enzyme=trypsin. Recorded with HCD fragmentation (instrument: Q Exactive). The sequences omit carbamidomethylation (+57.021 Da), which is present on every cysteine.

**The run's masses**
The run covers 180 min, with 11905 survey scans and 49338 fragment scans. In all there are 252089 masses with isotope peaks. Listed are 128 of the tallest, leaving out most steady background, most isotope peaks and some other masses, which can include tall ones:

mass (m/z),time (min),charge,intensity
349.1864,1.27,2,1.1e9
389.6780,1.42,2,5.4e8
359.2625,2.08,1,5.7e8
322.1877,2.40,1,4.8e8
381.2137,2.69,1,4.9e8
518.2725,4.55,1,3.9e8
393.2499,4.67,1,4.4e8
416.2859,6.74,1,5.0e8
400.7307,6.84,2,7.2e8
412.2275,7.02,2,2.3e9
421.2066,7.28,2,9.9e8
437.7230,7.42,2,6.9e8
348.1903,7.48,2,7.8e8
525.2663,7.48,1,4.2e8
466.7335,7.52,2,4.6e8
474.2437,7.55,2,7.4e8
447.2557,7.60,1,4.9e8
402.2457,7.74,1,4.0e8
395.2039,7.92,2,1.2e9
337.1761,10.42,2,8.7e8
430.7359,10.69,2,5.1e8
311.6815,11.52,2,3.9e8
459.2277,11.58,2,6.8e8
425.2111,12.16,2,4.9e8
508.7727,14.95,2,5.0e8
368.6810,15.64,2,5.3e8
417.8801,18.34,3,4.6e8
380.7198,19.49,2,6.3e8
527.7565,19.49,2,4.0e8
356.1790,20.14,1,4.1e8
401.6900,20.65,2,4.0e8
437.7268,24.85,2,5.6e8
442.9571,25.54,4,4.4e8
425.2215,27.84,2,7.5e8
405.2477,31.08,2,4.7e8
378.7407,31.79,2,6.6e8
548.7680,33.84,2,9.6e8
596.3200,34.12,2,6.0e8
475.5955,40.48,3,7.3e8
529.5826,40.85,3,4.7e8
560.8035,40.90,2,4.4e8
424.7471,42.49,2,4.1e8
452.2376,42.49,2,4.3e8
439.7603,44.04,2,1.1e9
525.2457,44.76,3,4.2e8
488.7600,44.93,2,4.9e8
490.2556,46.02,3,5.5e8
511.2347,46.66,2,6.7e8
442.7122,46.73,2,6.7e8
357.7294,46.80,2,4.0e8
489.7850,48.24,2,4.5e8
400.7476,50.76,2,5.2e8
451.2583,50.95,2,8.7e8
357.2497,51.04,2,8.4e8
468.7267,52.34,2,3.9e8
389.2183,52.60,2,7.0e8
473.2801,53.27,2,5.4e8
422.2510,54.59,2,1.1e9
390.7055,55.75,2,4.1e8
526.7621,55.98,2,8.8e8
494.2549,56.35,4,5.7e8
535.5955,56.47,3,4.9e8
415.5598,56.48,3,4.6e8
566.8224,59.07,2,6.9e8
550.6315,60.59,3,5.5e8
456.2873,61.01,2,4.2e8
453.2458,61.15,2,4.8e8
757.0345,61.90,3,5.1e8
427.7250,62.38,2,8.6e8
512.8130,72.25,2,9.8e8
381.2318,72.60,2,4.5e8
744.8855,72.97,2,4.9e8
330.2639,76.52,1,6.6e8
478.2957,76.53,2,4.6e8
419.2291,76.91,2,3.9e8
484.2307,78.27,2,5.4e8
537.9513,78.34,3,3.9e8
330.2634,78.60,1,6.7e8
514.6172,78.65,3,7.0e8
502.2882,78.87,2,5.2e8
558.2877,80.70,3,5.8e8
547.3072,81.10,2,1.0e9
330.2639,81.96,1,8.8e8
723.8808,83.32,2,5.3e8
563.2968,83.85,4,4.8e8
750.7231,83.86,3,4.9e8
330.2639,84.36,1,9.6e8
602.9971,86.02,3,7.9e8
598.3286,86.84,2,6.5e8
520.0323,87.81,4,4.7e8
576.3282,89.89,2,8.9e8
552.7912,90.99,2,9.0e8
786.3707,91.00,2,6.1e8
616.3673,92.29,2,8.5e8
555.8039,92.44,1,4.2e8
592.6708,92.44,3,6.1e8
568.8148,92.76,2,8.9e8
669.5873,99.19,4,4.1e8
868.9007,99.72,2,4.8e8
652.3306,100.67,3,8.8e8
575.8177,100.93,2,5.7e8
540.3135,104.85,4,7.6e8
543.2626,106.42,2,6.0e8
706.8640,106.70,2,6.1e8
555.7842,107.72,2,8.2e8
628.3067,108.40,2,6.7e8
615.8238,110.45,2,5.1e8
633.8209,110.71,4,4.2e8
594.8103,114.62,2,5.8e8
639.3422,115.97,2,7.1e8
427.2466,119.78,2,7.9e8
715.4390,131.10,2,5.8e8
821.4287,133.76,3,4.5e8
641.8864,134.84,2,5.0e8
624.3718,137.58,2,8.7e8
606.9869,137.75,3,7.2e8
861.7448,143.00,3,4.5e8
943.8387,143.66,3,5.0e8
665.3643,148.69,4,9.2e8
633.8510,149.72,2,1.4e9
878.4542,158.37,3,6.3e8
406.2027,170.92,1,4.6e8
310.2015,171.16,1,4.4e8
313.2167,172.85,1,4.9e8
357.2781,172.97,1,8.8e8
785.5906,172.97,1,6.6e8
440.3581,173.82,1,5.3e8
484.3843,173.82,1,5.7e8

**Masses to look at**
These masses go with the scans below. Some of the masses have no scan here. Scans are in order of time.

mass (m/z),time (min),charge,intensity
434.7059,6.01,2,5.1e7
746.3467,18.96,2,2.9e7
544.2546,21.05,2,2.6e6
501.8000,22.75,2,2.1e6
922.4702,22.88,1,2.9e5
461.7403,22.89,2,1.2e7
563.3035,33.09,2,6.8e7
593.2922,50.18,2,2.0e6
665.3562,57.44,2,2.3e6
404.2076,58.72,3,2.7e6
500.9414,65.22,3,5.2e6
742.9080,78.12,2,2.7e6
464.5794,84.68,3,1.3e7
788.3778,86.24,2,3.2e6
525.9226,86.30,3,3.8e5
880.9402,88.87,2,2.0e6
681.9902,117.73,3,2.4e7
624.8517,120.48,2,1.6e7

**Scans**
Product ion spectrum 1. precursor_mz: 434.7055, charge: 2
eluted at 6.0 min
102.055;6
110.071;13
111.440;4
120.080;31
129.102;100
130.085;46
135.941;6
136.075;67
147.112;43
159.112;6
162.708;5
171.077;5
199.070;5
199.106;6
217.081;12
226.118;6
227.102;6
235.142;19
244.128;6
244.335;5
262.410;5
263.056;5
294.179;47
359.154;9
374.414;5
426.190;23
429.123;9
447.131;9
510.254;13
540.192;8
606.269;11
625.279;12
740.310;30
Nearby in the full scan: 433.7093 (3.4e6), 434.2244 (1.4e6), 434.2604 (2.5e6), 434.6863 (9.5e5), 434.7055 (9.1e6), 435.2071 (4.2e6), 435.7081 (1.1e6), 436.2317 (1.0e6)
Fragment ions:
y1 +K 147.112
y2 +F 294.179
y4 +SE 510.254
y5 +D 625.279
y6 +D 740.310
b2 +KD 244.128
b3 +D 359.154
y1-H2O 129.102
y1-NH3 130.085
b2-H2O 226.118
b2-NH3 227.102
precursor-NH3 2+ 426.190
int SE-H2O 199.070
int SE 217.081
int DDSE 447.131
Imm-E 102.055
Imm-F 120.080
Call: KDDSEFK (confident, 99%)

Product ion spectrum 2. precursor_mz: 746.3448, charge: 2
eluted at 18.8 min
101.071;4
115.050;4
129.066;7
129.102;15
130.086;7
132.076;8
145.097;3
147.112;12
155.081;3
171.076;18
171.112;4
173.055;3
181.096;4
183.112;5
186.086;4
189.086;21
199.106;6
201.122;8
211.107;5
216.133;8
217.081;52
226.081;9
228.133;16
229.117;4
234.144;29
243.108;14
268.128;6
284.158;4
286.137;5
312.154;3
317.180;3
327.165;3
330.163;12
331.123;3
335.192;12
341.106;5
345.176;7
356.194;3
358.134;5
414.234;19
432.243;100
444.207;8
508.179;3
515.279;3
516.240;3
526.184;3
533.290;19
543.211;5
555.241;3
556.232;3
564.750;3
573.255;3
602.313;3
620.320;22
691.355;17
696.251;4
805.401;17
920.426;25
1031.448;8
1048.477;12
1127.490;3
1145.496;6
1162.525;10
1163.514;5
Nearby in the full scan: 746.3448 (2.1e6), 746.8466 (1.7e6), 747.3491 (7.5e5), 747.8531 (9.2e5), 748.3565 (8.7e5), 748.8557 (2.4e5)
Fragment ions:
y1 +K 147.112
y2 +S 234.144
y3 +T 335.192
y4 +P 432.243
y5 +T 533.290
y6 +S 620.320
y7 +A 691.355
y8 +N 805.401
y9 +D 920.426
y10 +Q 1048.477
y11 +N 1162.525
b2 +TD 217.081
b3 +I 330.163
b4 +N 444.207
y1-H2O 129.102
y1-NH3 130.086
y2-H2O 216.133
y3-H2O 317.180
y4-H2O 414.234
y5-H2O 515.279
y6-H2O 602.313
y10-NH3 1031.448
y11-NH3 1145.496
y11-NH3 2+ 573.255
b3-H2O 312.154
b5-NH3 555.241
a2 189.086
int TP-CO 171.112
int TP-H2O 181.096
int NA 186.086
int TP 199.106
int DI-CO 201.122
int IN 228.133
int DI 229.117
int NQ 243.108
int STP-H2O 268.128
int STP 286.137
int NQD 358.134
Imm-Q 101.071
Call: TDINQDNASTPTSK (confident, 99%)

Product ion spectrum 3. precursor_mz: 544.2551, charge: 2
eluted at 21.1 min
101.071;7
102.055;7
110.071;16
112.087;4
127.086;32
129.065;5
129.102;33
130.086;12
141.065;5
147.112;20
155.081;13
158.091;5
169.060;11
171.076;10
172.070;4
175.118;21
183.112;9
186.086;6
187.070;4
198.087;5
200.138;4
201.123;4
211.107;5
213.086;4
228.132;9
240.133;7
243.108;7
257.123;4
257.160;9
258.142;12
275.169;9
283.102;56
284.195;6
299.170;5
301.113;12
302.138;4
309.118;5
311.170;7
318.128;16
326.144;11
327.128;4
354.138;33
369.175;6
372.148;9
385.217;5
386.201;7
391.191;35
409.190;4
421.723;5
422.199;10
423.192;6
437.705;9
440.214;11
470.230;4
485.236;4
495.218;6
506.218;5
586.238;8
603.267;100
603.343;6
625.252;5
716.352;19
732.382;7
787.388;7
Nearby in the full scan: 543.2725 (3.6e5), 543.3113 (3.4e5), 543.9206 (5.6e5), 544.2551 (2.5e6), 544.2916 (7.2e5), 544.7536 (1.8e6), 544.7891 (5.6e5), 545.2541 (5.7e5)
Fragment ions:
y1 +R 175.118
y3 +SE 391.191
y4 +D 506.218
y5 +P 603.267
y5 2+ 302.138
y6 +L 716.352
y7 +A 787.388
b2 +EG 187.070
b3 +N 301.113
b4 +A 372.148
b5 +L 485.236
y1-NH3 158.091
y5-NH3 586.238
b2-H2O 169.060
b3-H2O 283.102
b4-H2O 354.138
a1 102.055
int GN 172.070
int NA 186.086
int PD 213.086
int GNA 243.108
int NAL 299.170
Imm-R-NH3 112.087
Call: EGNALPDSER (confident, 99%)

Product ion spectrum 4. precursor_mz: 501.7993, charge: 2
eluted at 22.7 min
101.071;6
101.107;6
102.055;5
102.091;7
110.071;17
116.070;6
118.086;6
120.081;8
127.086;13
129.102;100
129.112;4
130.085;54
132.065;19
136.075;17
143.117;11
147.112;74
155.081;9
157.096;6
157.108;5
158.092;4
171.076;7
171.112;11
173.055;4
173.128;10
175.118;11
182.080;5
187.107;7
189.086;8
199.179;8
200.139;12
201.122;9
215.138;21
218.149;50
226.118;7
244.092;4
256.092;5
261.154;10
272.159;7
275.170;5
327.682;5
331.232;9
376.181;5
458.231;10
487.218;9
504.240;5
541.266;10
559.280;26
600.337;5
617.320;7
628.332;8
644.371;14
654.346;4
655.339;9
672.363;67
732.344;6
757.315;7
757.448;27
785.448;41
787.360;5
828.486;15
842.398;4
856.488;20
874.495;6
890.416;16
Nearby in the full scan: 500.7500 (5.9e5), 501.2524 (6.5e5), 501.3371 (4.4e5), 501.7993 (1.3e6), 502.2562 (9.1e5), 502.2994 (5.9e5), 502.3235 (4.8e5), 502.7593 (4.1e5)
Fragment ions:
y1 +K 147.112
y2 +A 218.149
y3 +L 331.232
b4 458.231
b5 +T 559.280
b6 +L 672.363
b7 +L 785.448
b8 +A 856.488
y1-H2O 129.102
y1-NH3 130.085
y2-H2O 200.139
y2-NH3 201.122
b5-H2O 541.266
b6-NH3 655.339
b6-H2O 2+ 327.682
a1 129.112
a6 644.371
a7 757.448
a8 828.486
int TL 215.138
Imm-K 101.107
Imm-E 102.055
Call: RTAETLLAK (confident, 99%)

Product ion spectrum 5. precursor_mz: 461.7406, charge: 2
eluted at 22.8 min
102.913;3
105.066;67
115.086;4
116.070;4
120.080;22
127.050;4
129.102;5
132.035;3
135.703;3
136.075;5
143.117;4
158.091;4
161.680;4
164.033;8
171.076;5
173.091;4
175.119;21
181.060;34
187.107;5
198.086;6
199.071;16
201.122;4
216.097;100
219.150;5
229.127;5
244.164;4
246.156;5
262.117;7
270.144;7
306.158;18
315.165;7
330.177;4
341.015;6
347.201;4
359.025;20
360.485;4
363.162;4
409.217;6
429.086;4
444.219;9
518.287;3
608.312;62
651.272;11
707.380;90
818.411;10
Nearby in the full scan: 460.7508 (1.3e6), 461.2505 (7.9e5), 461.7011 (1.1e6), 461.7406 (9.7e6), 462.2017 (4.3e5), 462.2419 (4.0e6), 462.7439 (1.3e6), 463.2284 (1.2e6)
Fragment ions:
y1 +R 175.119
y2 +A 246.156
y3 +T 347.201
y5 +FN 608.312
y6 +V 707.380
b2 +SQ 216.097
b3 +V 315.165
y1-NH3 158.091
y2-NH3 229.127
y3-NH3 330.177
y7-NH3 818.411
y7-H2O 2+ 409.217
b2-H2O 198.086
b2-NH3 199.071
b4-H2O 444.219
int TA 173.091
int FN 262.117
int FNT 363.162
Imm-F 120.080
Call: SQVFNTAR (confident, 99%)

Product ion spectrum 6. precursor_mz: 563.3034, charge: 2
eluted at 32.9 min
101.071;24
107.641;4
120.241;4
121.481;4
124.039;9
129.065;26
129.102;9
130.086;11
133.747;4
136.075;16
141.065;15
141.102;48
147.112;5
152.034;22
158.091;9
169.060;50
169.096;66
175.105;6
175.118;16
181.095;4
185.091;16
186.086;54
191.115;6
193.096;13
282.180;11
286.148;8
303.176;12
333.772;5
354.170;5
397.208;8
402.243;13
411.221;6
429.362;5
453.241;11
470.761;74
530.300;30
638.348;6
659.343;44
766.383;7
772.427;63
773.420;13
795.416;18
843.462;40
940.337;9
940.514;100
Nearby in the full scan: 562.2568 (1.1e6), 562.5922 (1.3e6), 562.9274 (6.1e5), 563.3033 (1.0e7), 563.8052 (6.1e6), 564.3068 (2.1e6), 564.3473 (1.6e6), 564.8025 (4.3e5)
Fragment ions:
y1 +R 175.118
y2 +Q 303.176
y3 +V 402.243
y4 +Q 530.300
y5 +E 659.343
y6 +L 772.427
y7 +A 843.462
y8 +P 940.514
y8 2+ 470.761
b2 +GQ 186.086
y2-NH3 286.148
b2-NH3 169.060
a2 158.091
int PA-CO 141.102
int PA 169.096
int PAL 282.180
int PALE 411.221
int PALEQV 638.348
Imm-Q 101.071
Call: GQPALEQVQR (confident, 99%)

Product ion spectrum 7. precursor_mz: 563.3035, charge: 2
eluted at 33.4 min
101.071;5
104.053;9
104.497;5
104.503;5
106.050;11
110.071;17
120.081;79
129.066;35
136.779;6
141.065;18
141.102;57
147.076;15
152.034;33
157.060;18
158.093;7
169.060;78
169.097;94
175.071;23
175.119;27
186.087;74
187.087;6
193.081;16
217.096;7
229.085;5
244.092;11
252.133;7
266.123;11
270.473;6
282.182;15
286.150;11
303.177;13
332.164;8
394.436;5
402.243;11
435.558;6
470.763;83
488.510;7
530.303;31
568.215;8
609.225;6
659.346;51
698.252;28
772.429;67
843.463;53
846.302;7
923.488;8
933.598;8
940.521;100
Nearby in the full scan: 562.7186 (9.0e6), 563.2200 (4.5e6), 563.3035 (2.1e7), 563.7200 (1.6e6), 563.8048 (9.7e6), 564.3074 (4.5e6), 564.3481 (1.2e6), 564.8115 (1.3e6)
The same precursor as scan 6. Recurring here: that scan's y2, y3, y4, y5, y6, y7, y8 and y8 2+.
Fragment ions:
y1 +R 175.119
y2 +Q 303.177
y3 +V 402.243
y4 +Q 530.303
y5 +E 659.346
y6 +L 772.429
y7 +A 843.463
y8 +P 940.521
y8 2+ 470.763
b2 +GQ 186.087
y2-NH3 286.150
y8-NH3 923.488
b2-NH3 169.060
a2 158.093
int PA-CO 141.102
int PA 169.097
int PAL 282.182
Imm-Q 101.071
Call: GQPALEQVQR (confident, 99%)

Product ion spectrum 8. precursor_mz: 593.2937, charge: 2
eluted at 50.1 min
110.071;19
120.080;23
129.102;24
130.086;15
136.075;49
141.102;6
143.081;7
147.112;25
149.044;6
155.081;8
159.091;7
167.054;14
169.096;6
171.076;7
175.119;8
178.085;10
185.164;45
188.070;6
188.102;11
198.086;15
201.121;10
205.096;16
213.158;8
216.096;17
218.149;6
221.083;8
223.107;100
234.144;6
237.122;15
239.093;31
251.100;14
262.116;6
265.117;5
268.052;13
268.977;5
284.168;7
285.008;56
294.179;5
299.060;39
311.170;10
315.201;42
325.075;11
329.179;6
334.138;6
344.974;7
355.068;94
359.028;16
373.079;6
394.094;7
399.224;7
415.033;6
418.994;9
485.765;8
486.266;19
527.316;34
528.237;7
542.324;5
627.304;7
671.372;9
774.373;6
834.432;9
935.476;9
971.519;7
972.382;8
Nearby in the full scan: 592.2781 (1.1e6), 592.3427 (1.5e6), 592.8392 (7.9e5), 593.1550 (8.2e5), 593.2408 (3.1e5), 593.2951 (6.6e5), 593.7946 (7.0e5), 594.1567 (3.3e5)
Fragment ions: no ion series assigned
Call: no peptide assigned

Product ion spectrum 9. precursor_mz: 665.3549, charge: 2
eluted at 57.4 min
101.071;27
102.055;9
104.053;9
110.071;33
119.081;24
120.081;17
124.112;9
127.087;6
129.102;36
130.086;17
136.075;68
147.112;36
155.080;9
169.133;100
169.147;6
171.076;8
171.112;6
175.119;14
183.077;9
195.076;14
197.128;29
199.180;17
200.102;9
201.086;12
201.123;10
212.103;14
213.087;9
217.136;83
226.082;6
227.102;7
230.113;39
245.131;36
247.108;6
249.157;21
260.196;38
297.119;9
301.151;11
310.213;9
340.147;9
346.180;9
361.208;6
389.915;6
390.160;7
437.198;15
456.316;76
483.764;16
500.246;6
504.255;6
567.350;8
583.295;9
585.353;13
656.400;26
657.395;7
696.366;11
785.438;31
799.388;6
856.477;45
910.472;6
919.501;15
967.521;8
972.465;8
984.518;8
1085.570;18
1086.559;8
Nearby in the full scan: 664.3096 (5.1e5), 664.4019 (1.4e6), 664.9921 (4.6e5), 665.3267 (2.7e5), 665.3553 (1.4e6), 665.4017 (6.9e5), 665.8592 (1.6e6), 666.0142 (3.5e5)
Fragment ions:
y1 +K 147.112
y2 +I 260.196
y4 +PV 456.316
y5 +E 585.353
y6 +A 656.400
y7 +E 785.438
y8 +A 856.477
y9 +Q 984.518
y10 +T 1085.570
b2 +LM 245.131
b3 +T 346.180
y1-H2O 129.102
y1-NH3 130.086
y5-H2O 567.350
y9-NH3 967.521
y9-H2O 2+ 483.764
a2 217.136
int TQA 301.151
int PVI 310.213
Imm-Q 101.071
Imm-E 102.055
Imm-M 104.053
Call: LMTQAEAEPVIK (confident, 99%)

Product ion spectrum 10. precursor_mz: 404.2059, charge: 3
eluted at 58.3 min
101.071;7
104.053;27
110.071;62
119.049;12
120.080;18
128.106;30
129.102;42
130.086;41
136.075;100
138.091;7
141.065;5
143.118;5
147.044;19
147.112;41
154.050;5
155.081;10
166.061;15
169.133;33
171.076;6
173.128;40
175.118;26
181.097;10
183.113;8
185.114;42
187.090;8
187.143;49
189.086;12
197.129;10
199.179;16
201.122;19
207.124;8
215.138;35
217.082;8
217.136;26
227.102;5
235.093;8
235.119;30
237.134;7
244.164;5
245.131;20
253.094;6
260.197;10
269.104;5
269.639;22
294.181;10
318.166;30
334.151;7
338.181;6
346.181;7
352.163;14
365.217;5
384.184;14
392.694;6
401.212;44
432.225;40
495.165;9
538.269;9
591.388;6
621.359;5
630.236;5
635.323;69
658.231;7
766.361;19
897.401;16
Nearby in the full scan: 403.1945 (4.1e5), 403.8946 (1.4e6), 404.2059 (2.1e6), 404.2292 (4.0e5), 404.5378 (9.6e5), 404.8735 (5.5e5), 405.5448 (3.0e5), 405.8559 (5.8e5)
Fragment ions:
y1 +R 175.118
y3 +PE 401.212
y4 +H 538.269
y4 2+ 269.639
y5 +P 635.323
y5 2+ 318.166
y6 +M 766.361
y7 +M 897.401
b2 +VT 201.122
y3-NH3 384.184
b2-H2O 183.113
a2 173.128
int TLM 346.181
Imm-M 104.053
Imm-H 110.071
Call: VTLMMPHPER (confident, 99%)

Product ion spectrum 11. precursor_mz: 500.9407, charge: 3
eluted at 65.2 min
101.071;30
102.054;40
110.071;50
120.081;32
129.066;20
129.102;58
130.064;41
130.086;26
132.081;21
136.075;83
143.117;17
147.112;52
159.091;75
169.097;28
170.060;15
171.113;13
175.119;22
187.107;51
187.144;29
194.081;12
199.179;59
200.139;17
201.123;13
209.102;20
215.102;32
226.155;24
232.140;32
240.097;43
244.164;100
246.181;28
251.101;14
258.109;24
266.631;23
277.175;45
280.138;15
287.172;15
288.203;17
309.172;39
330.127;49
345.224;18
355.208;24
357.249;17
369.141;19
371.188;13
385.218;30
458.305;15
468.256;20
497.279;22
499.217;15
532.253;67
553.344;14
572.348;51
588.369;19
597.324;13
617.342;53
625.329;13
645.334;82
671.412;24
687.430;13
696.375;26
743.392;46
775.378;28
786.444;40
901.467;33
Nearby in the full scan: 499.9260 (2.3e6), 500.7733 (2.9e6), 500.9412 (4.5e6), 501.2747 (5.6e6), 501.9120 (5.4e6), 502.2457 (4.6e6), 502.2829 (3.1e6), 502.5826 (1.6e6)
Fragment ions:
y1 +K 147.112
y2 +P 244.164
y3 +L 357.249
y6 +EQE 743.392
b3 +IRD 385.218
b4 +M(ox) 532.253
b4 2+ 266.631
b5 +I 645.334
y1-H2O 129.102
y1-NH3 130.086
y2-H2O 226.155
y5-NH3 597.324
b4-CH4SO 468.256
a5 617.342
int IEQ 371.188
Imm-Q 101.071
Imm-E 102.054
Call: IRDM(ox)IIEQELPK (confident, 99%)

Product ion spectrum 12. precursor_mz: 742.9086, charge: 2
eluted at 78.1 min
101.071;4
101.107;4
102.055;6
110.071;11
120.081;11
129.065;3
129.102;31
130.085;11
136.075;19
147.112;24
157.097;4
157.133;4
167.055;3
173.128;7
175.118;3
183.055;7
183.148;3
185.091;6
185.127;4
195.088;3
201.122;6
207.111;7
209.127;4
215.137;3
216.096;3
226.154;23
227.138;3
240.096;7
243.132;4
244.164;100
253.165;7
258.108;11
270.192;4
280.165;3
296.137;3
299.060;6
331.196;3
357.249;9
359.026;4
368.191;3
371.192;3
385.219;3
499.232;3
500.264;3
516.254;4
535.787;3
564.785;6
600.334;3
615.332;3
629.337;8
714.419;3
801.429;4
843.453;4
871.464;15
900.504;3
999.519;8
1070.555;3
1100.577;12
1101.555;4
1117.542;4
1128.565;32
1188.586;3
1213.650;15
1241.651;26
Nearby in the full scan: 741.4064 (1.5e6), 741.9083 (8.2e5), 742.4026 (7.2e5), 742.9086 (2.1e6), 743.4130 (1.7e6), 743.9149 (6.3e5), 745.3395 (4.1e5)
Relative to scan 11, this peptide measures about 16.00 Da lighter. Shared peaks include that scan's b3, y1, y2 and y3. Moved by the same mass: scan 11's b4 to 516.254, b5 to 629.337.
Fragment ions:
y1 +K 147.112
y2 +P 244.164
y3 +L 357.249
b2 +IR 270.192
b3 +D 385.219
b4 +M 516.254
b5 +I 629.337
b7 +IE 871.464
b8 +Q 999.519
b8 2+ 500.264
b9 +E 1128.565
b9 2+ 564.785
b10 +L 1241.651
y1-H2O 129.102
y1-NH3 130.085
y2-H2O 226.154
y2-NH3 227.138
b2-NH3 253.165
b3-NH3 368.191
b4-NH3 499.232
a9 1100.577
a10 1213.650
int IE-CO 215.137
int EQ-H2O 240.096
int IE 243.132
int EQ 258.108
int IEQ 371.192
Imm-Q 101.071
Imm-K 101.107
Imm-E 102.055
Call: IRDMIIEQELPK (confident, 99%)

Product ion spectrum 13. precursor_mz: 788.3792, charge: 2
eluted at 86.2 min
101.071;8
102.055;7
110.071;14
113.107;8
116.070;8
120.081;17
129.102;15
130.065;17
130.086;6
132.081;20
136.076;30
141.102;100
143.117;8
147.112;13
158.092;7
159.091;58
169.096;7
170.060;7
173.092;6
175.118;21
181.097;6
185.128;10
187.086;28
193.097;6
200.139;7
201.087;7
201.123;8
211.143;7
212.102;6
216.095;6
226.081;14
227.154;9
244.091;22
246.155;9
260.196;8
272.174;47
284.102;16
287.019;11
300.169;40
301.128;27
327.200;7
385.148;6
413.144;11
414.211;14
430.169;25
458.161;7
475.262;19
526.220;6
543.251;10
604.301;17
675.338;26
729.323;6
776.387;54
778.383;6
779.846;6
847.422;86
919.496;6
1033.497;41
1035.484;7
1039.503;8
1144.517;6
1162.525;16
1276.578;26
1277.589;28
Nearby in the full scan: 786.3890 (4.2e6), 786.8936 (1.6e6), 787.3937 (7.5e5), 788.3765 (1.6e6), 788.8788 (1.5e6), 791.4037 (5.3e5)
Fragment ions:
y1 +R 175.118
y2 +A 246.155
y4 +QT 475.262
y5 +E 604.301
y6 +A 675.338
y7 +T 776.387
y8 +A 847.422
y9 +W 1033.497
y11 +NE 1276.578
b2 +IW 300.169
b3 +N 414.211
b4 +E 543.251
y1-NH3 158.092
a2 272.174
int AT 173.092
int AE 201.087
int NE-CO 216.095
int NE-H2O 226.081
int NE 244.091
int WN 301.128
int WNE 430.169
Imm-Q 101.071
Imm-E 102.055
Imm-W 159.091
y11 isotope 1277.589
Call: IWNEWATAEQTAR (confident, 99%)

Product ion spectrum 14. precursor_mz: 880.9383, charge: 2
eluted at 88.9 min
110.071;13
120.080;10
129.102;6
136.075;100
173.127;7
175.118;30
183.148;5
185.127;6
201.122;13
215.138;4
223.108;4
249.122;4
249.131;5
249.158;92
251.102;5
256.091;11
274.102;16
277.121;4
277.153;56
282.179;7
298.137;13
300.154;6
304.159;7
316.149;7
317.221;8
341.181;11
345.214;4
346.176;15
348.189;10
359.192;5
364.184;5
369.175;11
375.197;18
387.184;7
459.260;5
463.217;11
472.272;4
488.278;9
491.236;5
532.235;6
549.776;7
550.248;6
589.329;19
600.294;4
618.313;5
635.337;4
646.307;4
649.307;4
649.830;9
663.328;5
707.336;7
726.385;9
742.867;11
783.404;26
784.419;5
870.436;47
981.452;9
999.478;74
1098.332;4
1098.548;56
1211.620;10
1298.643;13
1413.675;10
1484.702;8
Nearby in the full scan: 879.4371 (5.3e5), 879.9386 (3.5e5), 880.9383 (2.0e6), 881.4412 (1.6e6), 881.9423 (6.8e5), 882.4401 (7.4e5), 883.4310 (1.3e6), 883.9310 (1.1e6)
Fragment ions:
y1 +R 175.118
y2 +E 304.159
y3 +A 375.197
y4 +L 488.278
y5 +T 589.329
y6 +H 726.385
y7 +G 783.404
y8 +S 870.436
y9 +E 999.478
y10 +V 1098.548
y10 2+ 549.776
y11 +L 1211.620
y12 2+ +S 649.830
y13 +D 1413.675
y14 2+ +A 742.867
b2 +YL 277.153
b3 +A 348.189
b4 +D 463.217
b5 +S 550.248
b6 +L 663.328
y9-H2O 2+ 491.236
b5-H2O 532.235
a2 249.158
a6 635.337
int SL-CO 173.127
int LA 185.127
int SL 201.122
int TL 215.138
int ADS-H2O 256.091
int ADS 274.102
int DSL-H2O 298.137
int LAD 300.154
int DSL 316.149
int LADS 387.184
Imm-H 110.071
Imm-Y 136.075
Call: YLADSLVESGHTLAER (confident, 99%)

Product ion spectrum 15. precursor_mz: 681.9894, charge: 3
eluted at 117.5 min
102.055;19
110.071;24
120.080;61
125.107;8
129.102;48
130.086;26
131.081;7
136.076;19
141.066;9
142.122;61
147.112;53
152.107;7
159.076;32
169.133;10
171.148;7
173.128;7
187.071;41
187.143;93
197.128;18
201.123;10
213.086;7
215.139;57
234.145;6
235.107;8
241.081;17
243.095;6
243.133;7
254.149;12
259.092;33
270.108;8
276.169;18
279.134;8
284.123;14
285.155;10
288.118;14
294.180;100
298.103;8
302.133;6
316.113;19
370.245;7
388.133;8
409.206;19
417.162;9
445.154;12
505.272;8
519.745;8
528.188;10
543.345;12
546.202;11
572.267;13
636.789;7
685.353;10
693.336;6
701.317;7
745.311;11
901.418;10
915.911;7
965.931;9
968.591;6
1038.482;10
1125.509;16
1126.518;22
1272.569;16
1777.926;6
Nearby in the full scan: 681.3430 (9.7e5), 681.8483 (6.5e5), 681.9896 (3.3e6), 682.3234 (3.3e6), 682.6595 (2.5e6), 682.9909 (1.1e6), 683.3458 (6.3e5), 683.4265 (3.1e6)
Fragment ions:
y1 +K 147.112
y2 +F 294.180
y3 +D 409.206
y4 +Y 572.267
y5 +L 685.353
y7 +TD 901.418
y8 +H 1038.482
y8 2+ 519.745
y9 +S 1125.509
y10 +F 1272.569
y10 2+ 636.789
y11 2+ +I 693.336
y16 2+ 965.931
b2 +IT 215.139
y1-H2O 129.102
y1-NH3 130.086
y2-H2O 276.169
b2-H2O 197.128
b3-H2O 254.149
a2 187.143
int TG-CO 131.081
int TG-H2O 141.066
int TG 159.076
int GE 187.071
int FS 235.107
int EE-H2O 241.081
int EI 243.133
int EE 259.092
int TGE-H2O 270.108
int TGE 288.118
int GEE-H2O 298.103
int GEE 316.113
int EEE 388.133
int GEEE 445.154
Imm-E 102.055
Imm-H 110.071
Imm-F 120.080
Imm-Y 136.076
y9 isotope 1126.518
Call: ITGEEEIFSHTDLYDFK (confident, 99%)

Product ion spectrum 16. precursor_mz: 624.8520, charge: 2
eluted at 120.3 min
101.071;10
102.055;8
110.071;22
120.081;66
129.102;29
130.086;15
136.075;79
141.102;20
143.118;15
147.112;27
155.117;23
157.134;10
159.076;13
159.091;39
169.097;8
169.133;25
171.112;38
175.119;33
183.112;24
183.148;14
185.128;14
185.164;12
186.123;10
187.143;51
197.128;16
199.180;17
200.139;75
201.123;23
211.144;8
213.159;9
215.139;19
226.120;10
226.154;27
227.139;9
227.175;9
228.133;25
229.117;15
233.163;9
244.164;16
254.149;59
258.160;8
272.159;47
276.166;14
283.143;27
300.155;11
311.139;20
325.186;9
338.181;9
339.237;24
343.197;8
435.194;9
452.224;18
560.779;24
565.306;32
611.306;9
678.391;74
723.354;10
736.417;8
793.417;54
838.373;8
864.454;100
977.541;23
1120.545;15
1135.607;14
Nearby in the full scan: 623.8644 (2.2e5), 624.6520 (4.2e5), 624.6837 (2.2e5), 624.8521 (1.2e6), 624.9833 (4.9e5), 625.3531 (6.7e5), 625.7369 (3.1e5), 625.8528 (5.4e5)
Fragment ions:
y1 +R 175.119
y2 +Y 338.181
y3 +N 452.224
y4 +I 565.306
y5 +L 678.391
y6 +D 793.417
y7 +A 864.454
y8 +I 977.541
y10 +GT 1135.607
b2 +IG 171.112
b3 +T 272.159
y3-NH3 435.194
b3-H2O 254.149
a2 143.118
a3 244.164
int IA-CO 157.134
int GT 159.076
int IA 185.128
int TI-CO 187.143
int TI-H2O 197.128
int LI-CO 199.180
int IN-CO 200.139
int DL-CO 201.123
int TI 215.139
int LI 227.175
int IN 228.133
int DL 229.117
int IAD 300.155
int GTIA 343.197
Imm-Y 136.075
Call: IGTIADLINYR (confident, 99%)

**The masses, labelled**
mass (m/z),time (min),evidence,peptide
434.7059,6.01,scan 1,KDDSEFK
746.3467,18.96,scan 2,TDINQDNASTPTSK
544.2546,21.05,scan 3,EGNALPDSER
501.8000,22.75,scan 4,RTAETLLAK
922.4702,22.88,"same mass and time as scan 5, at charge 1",SQVFNTAR
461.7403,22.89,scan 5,SQVFNTAR
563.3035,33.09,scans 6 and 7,GQPALEQVQR
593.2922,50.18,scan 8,unknown
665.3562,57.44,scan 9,LMTQAEAEPVIK
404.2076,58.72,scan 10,VTLMMPHPER
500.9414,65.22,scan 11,IRDM(ox)IIEQELPK
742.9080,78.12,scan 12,IRDMIIEQELPK
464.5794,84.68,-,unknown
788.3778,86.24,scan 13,IWNEWATAEQTAR
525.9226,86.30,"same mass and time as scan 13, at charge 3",IWNEWATAEQTAR
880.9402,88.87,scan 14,YLADSLVESGHTLAER
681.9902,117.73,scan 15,ITGEEEIFSHTDLYDFK
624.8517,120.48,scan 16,IGTIADLINYR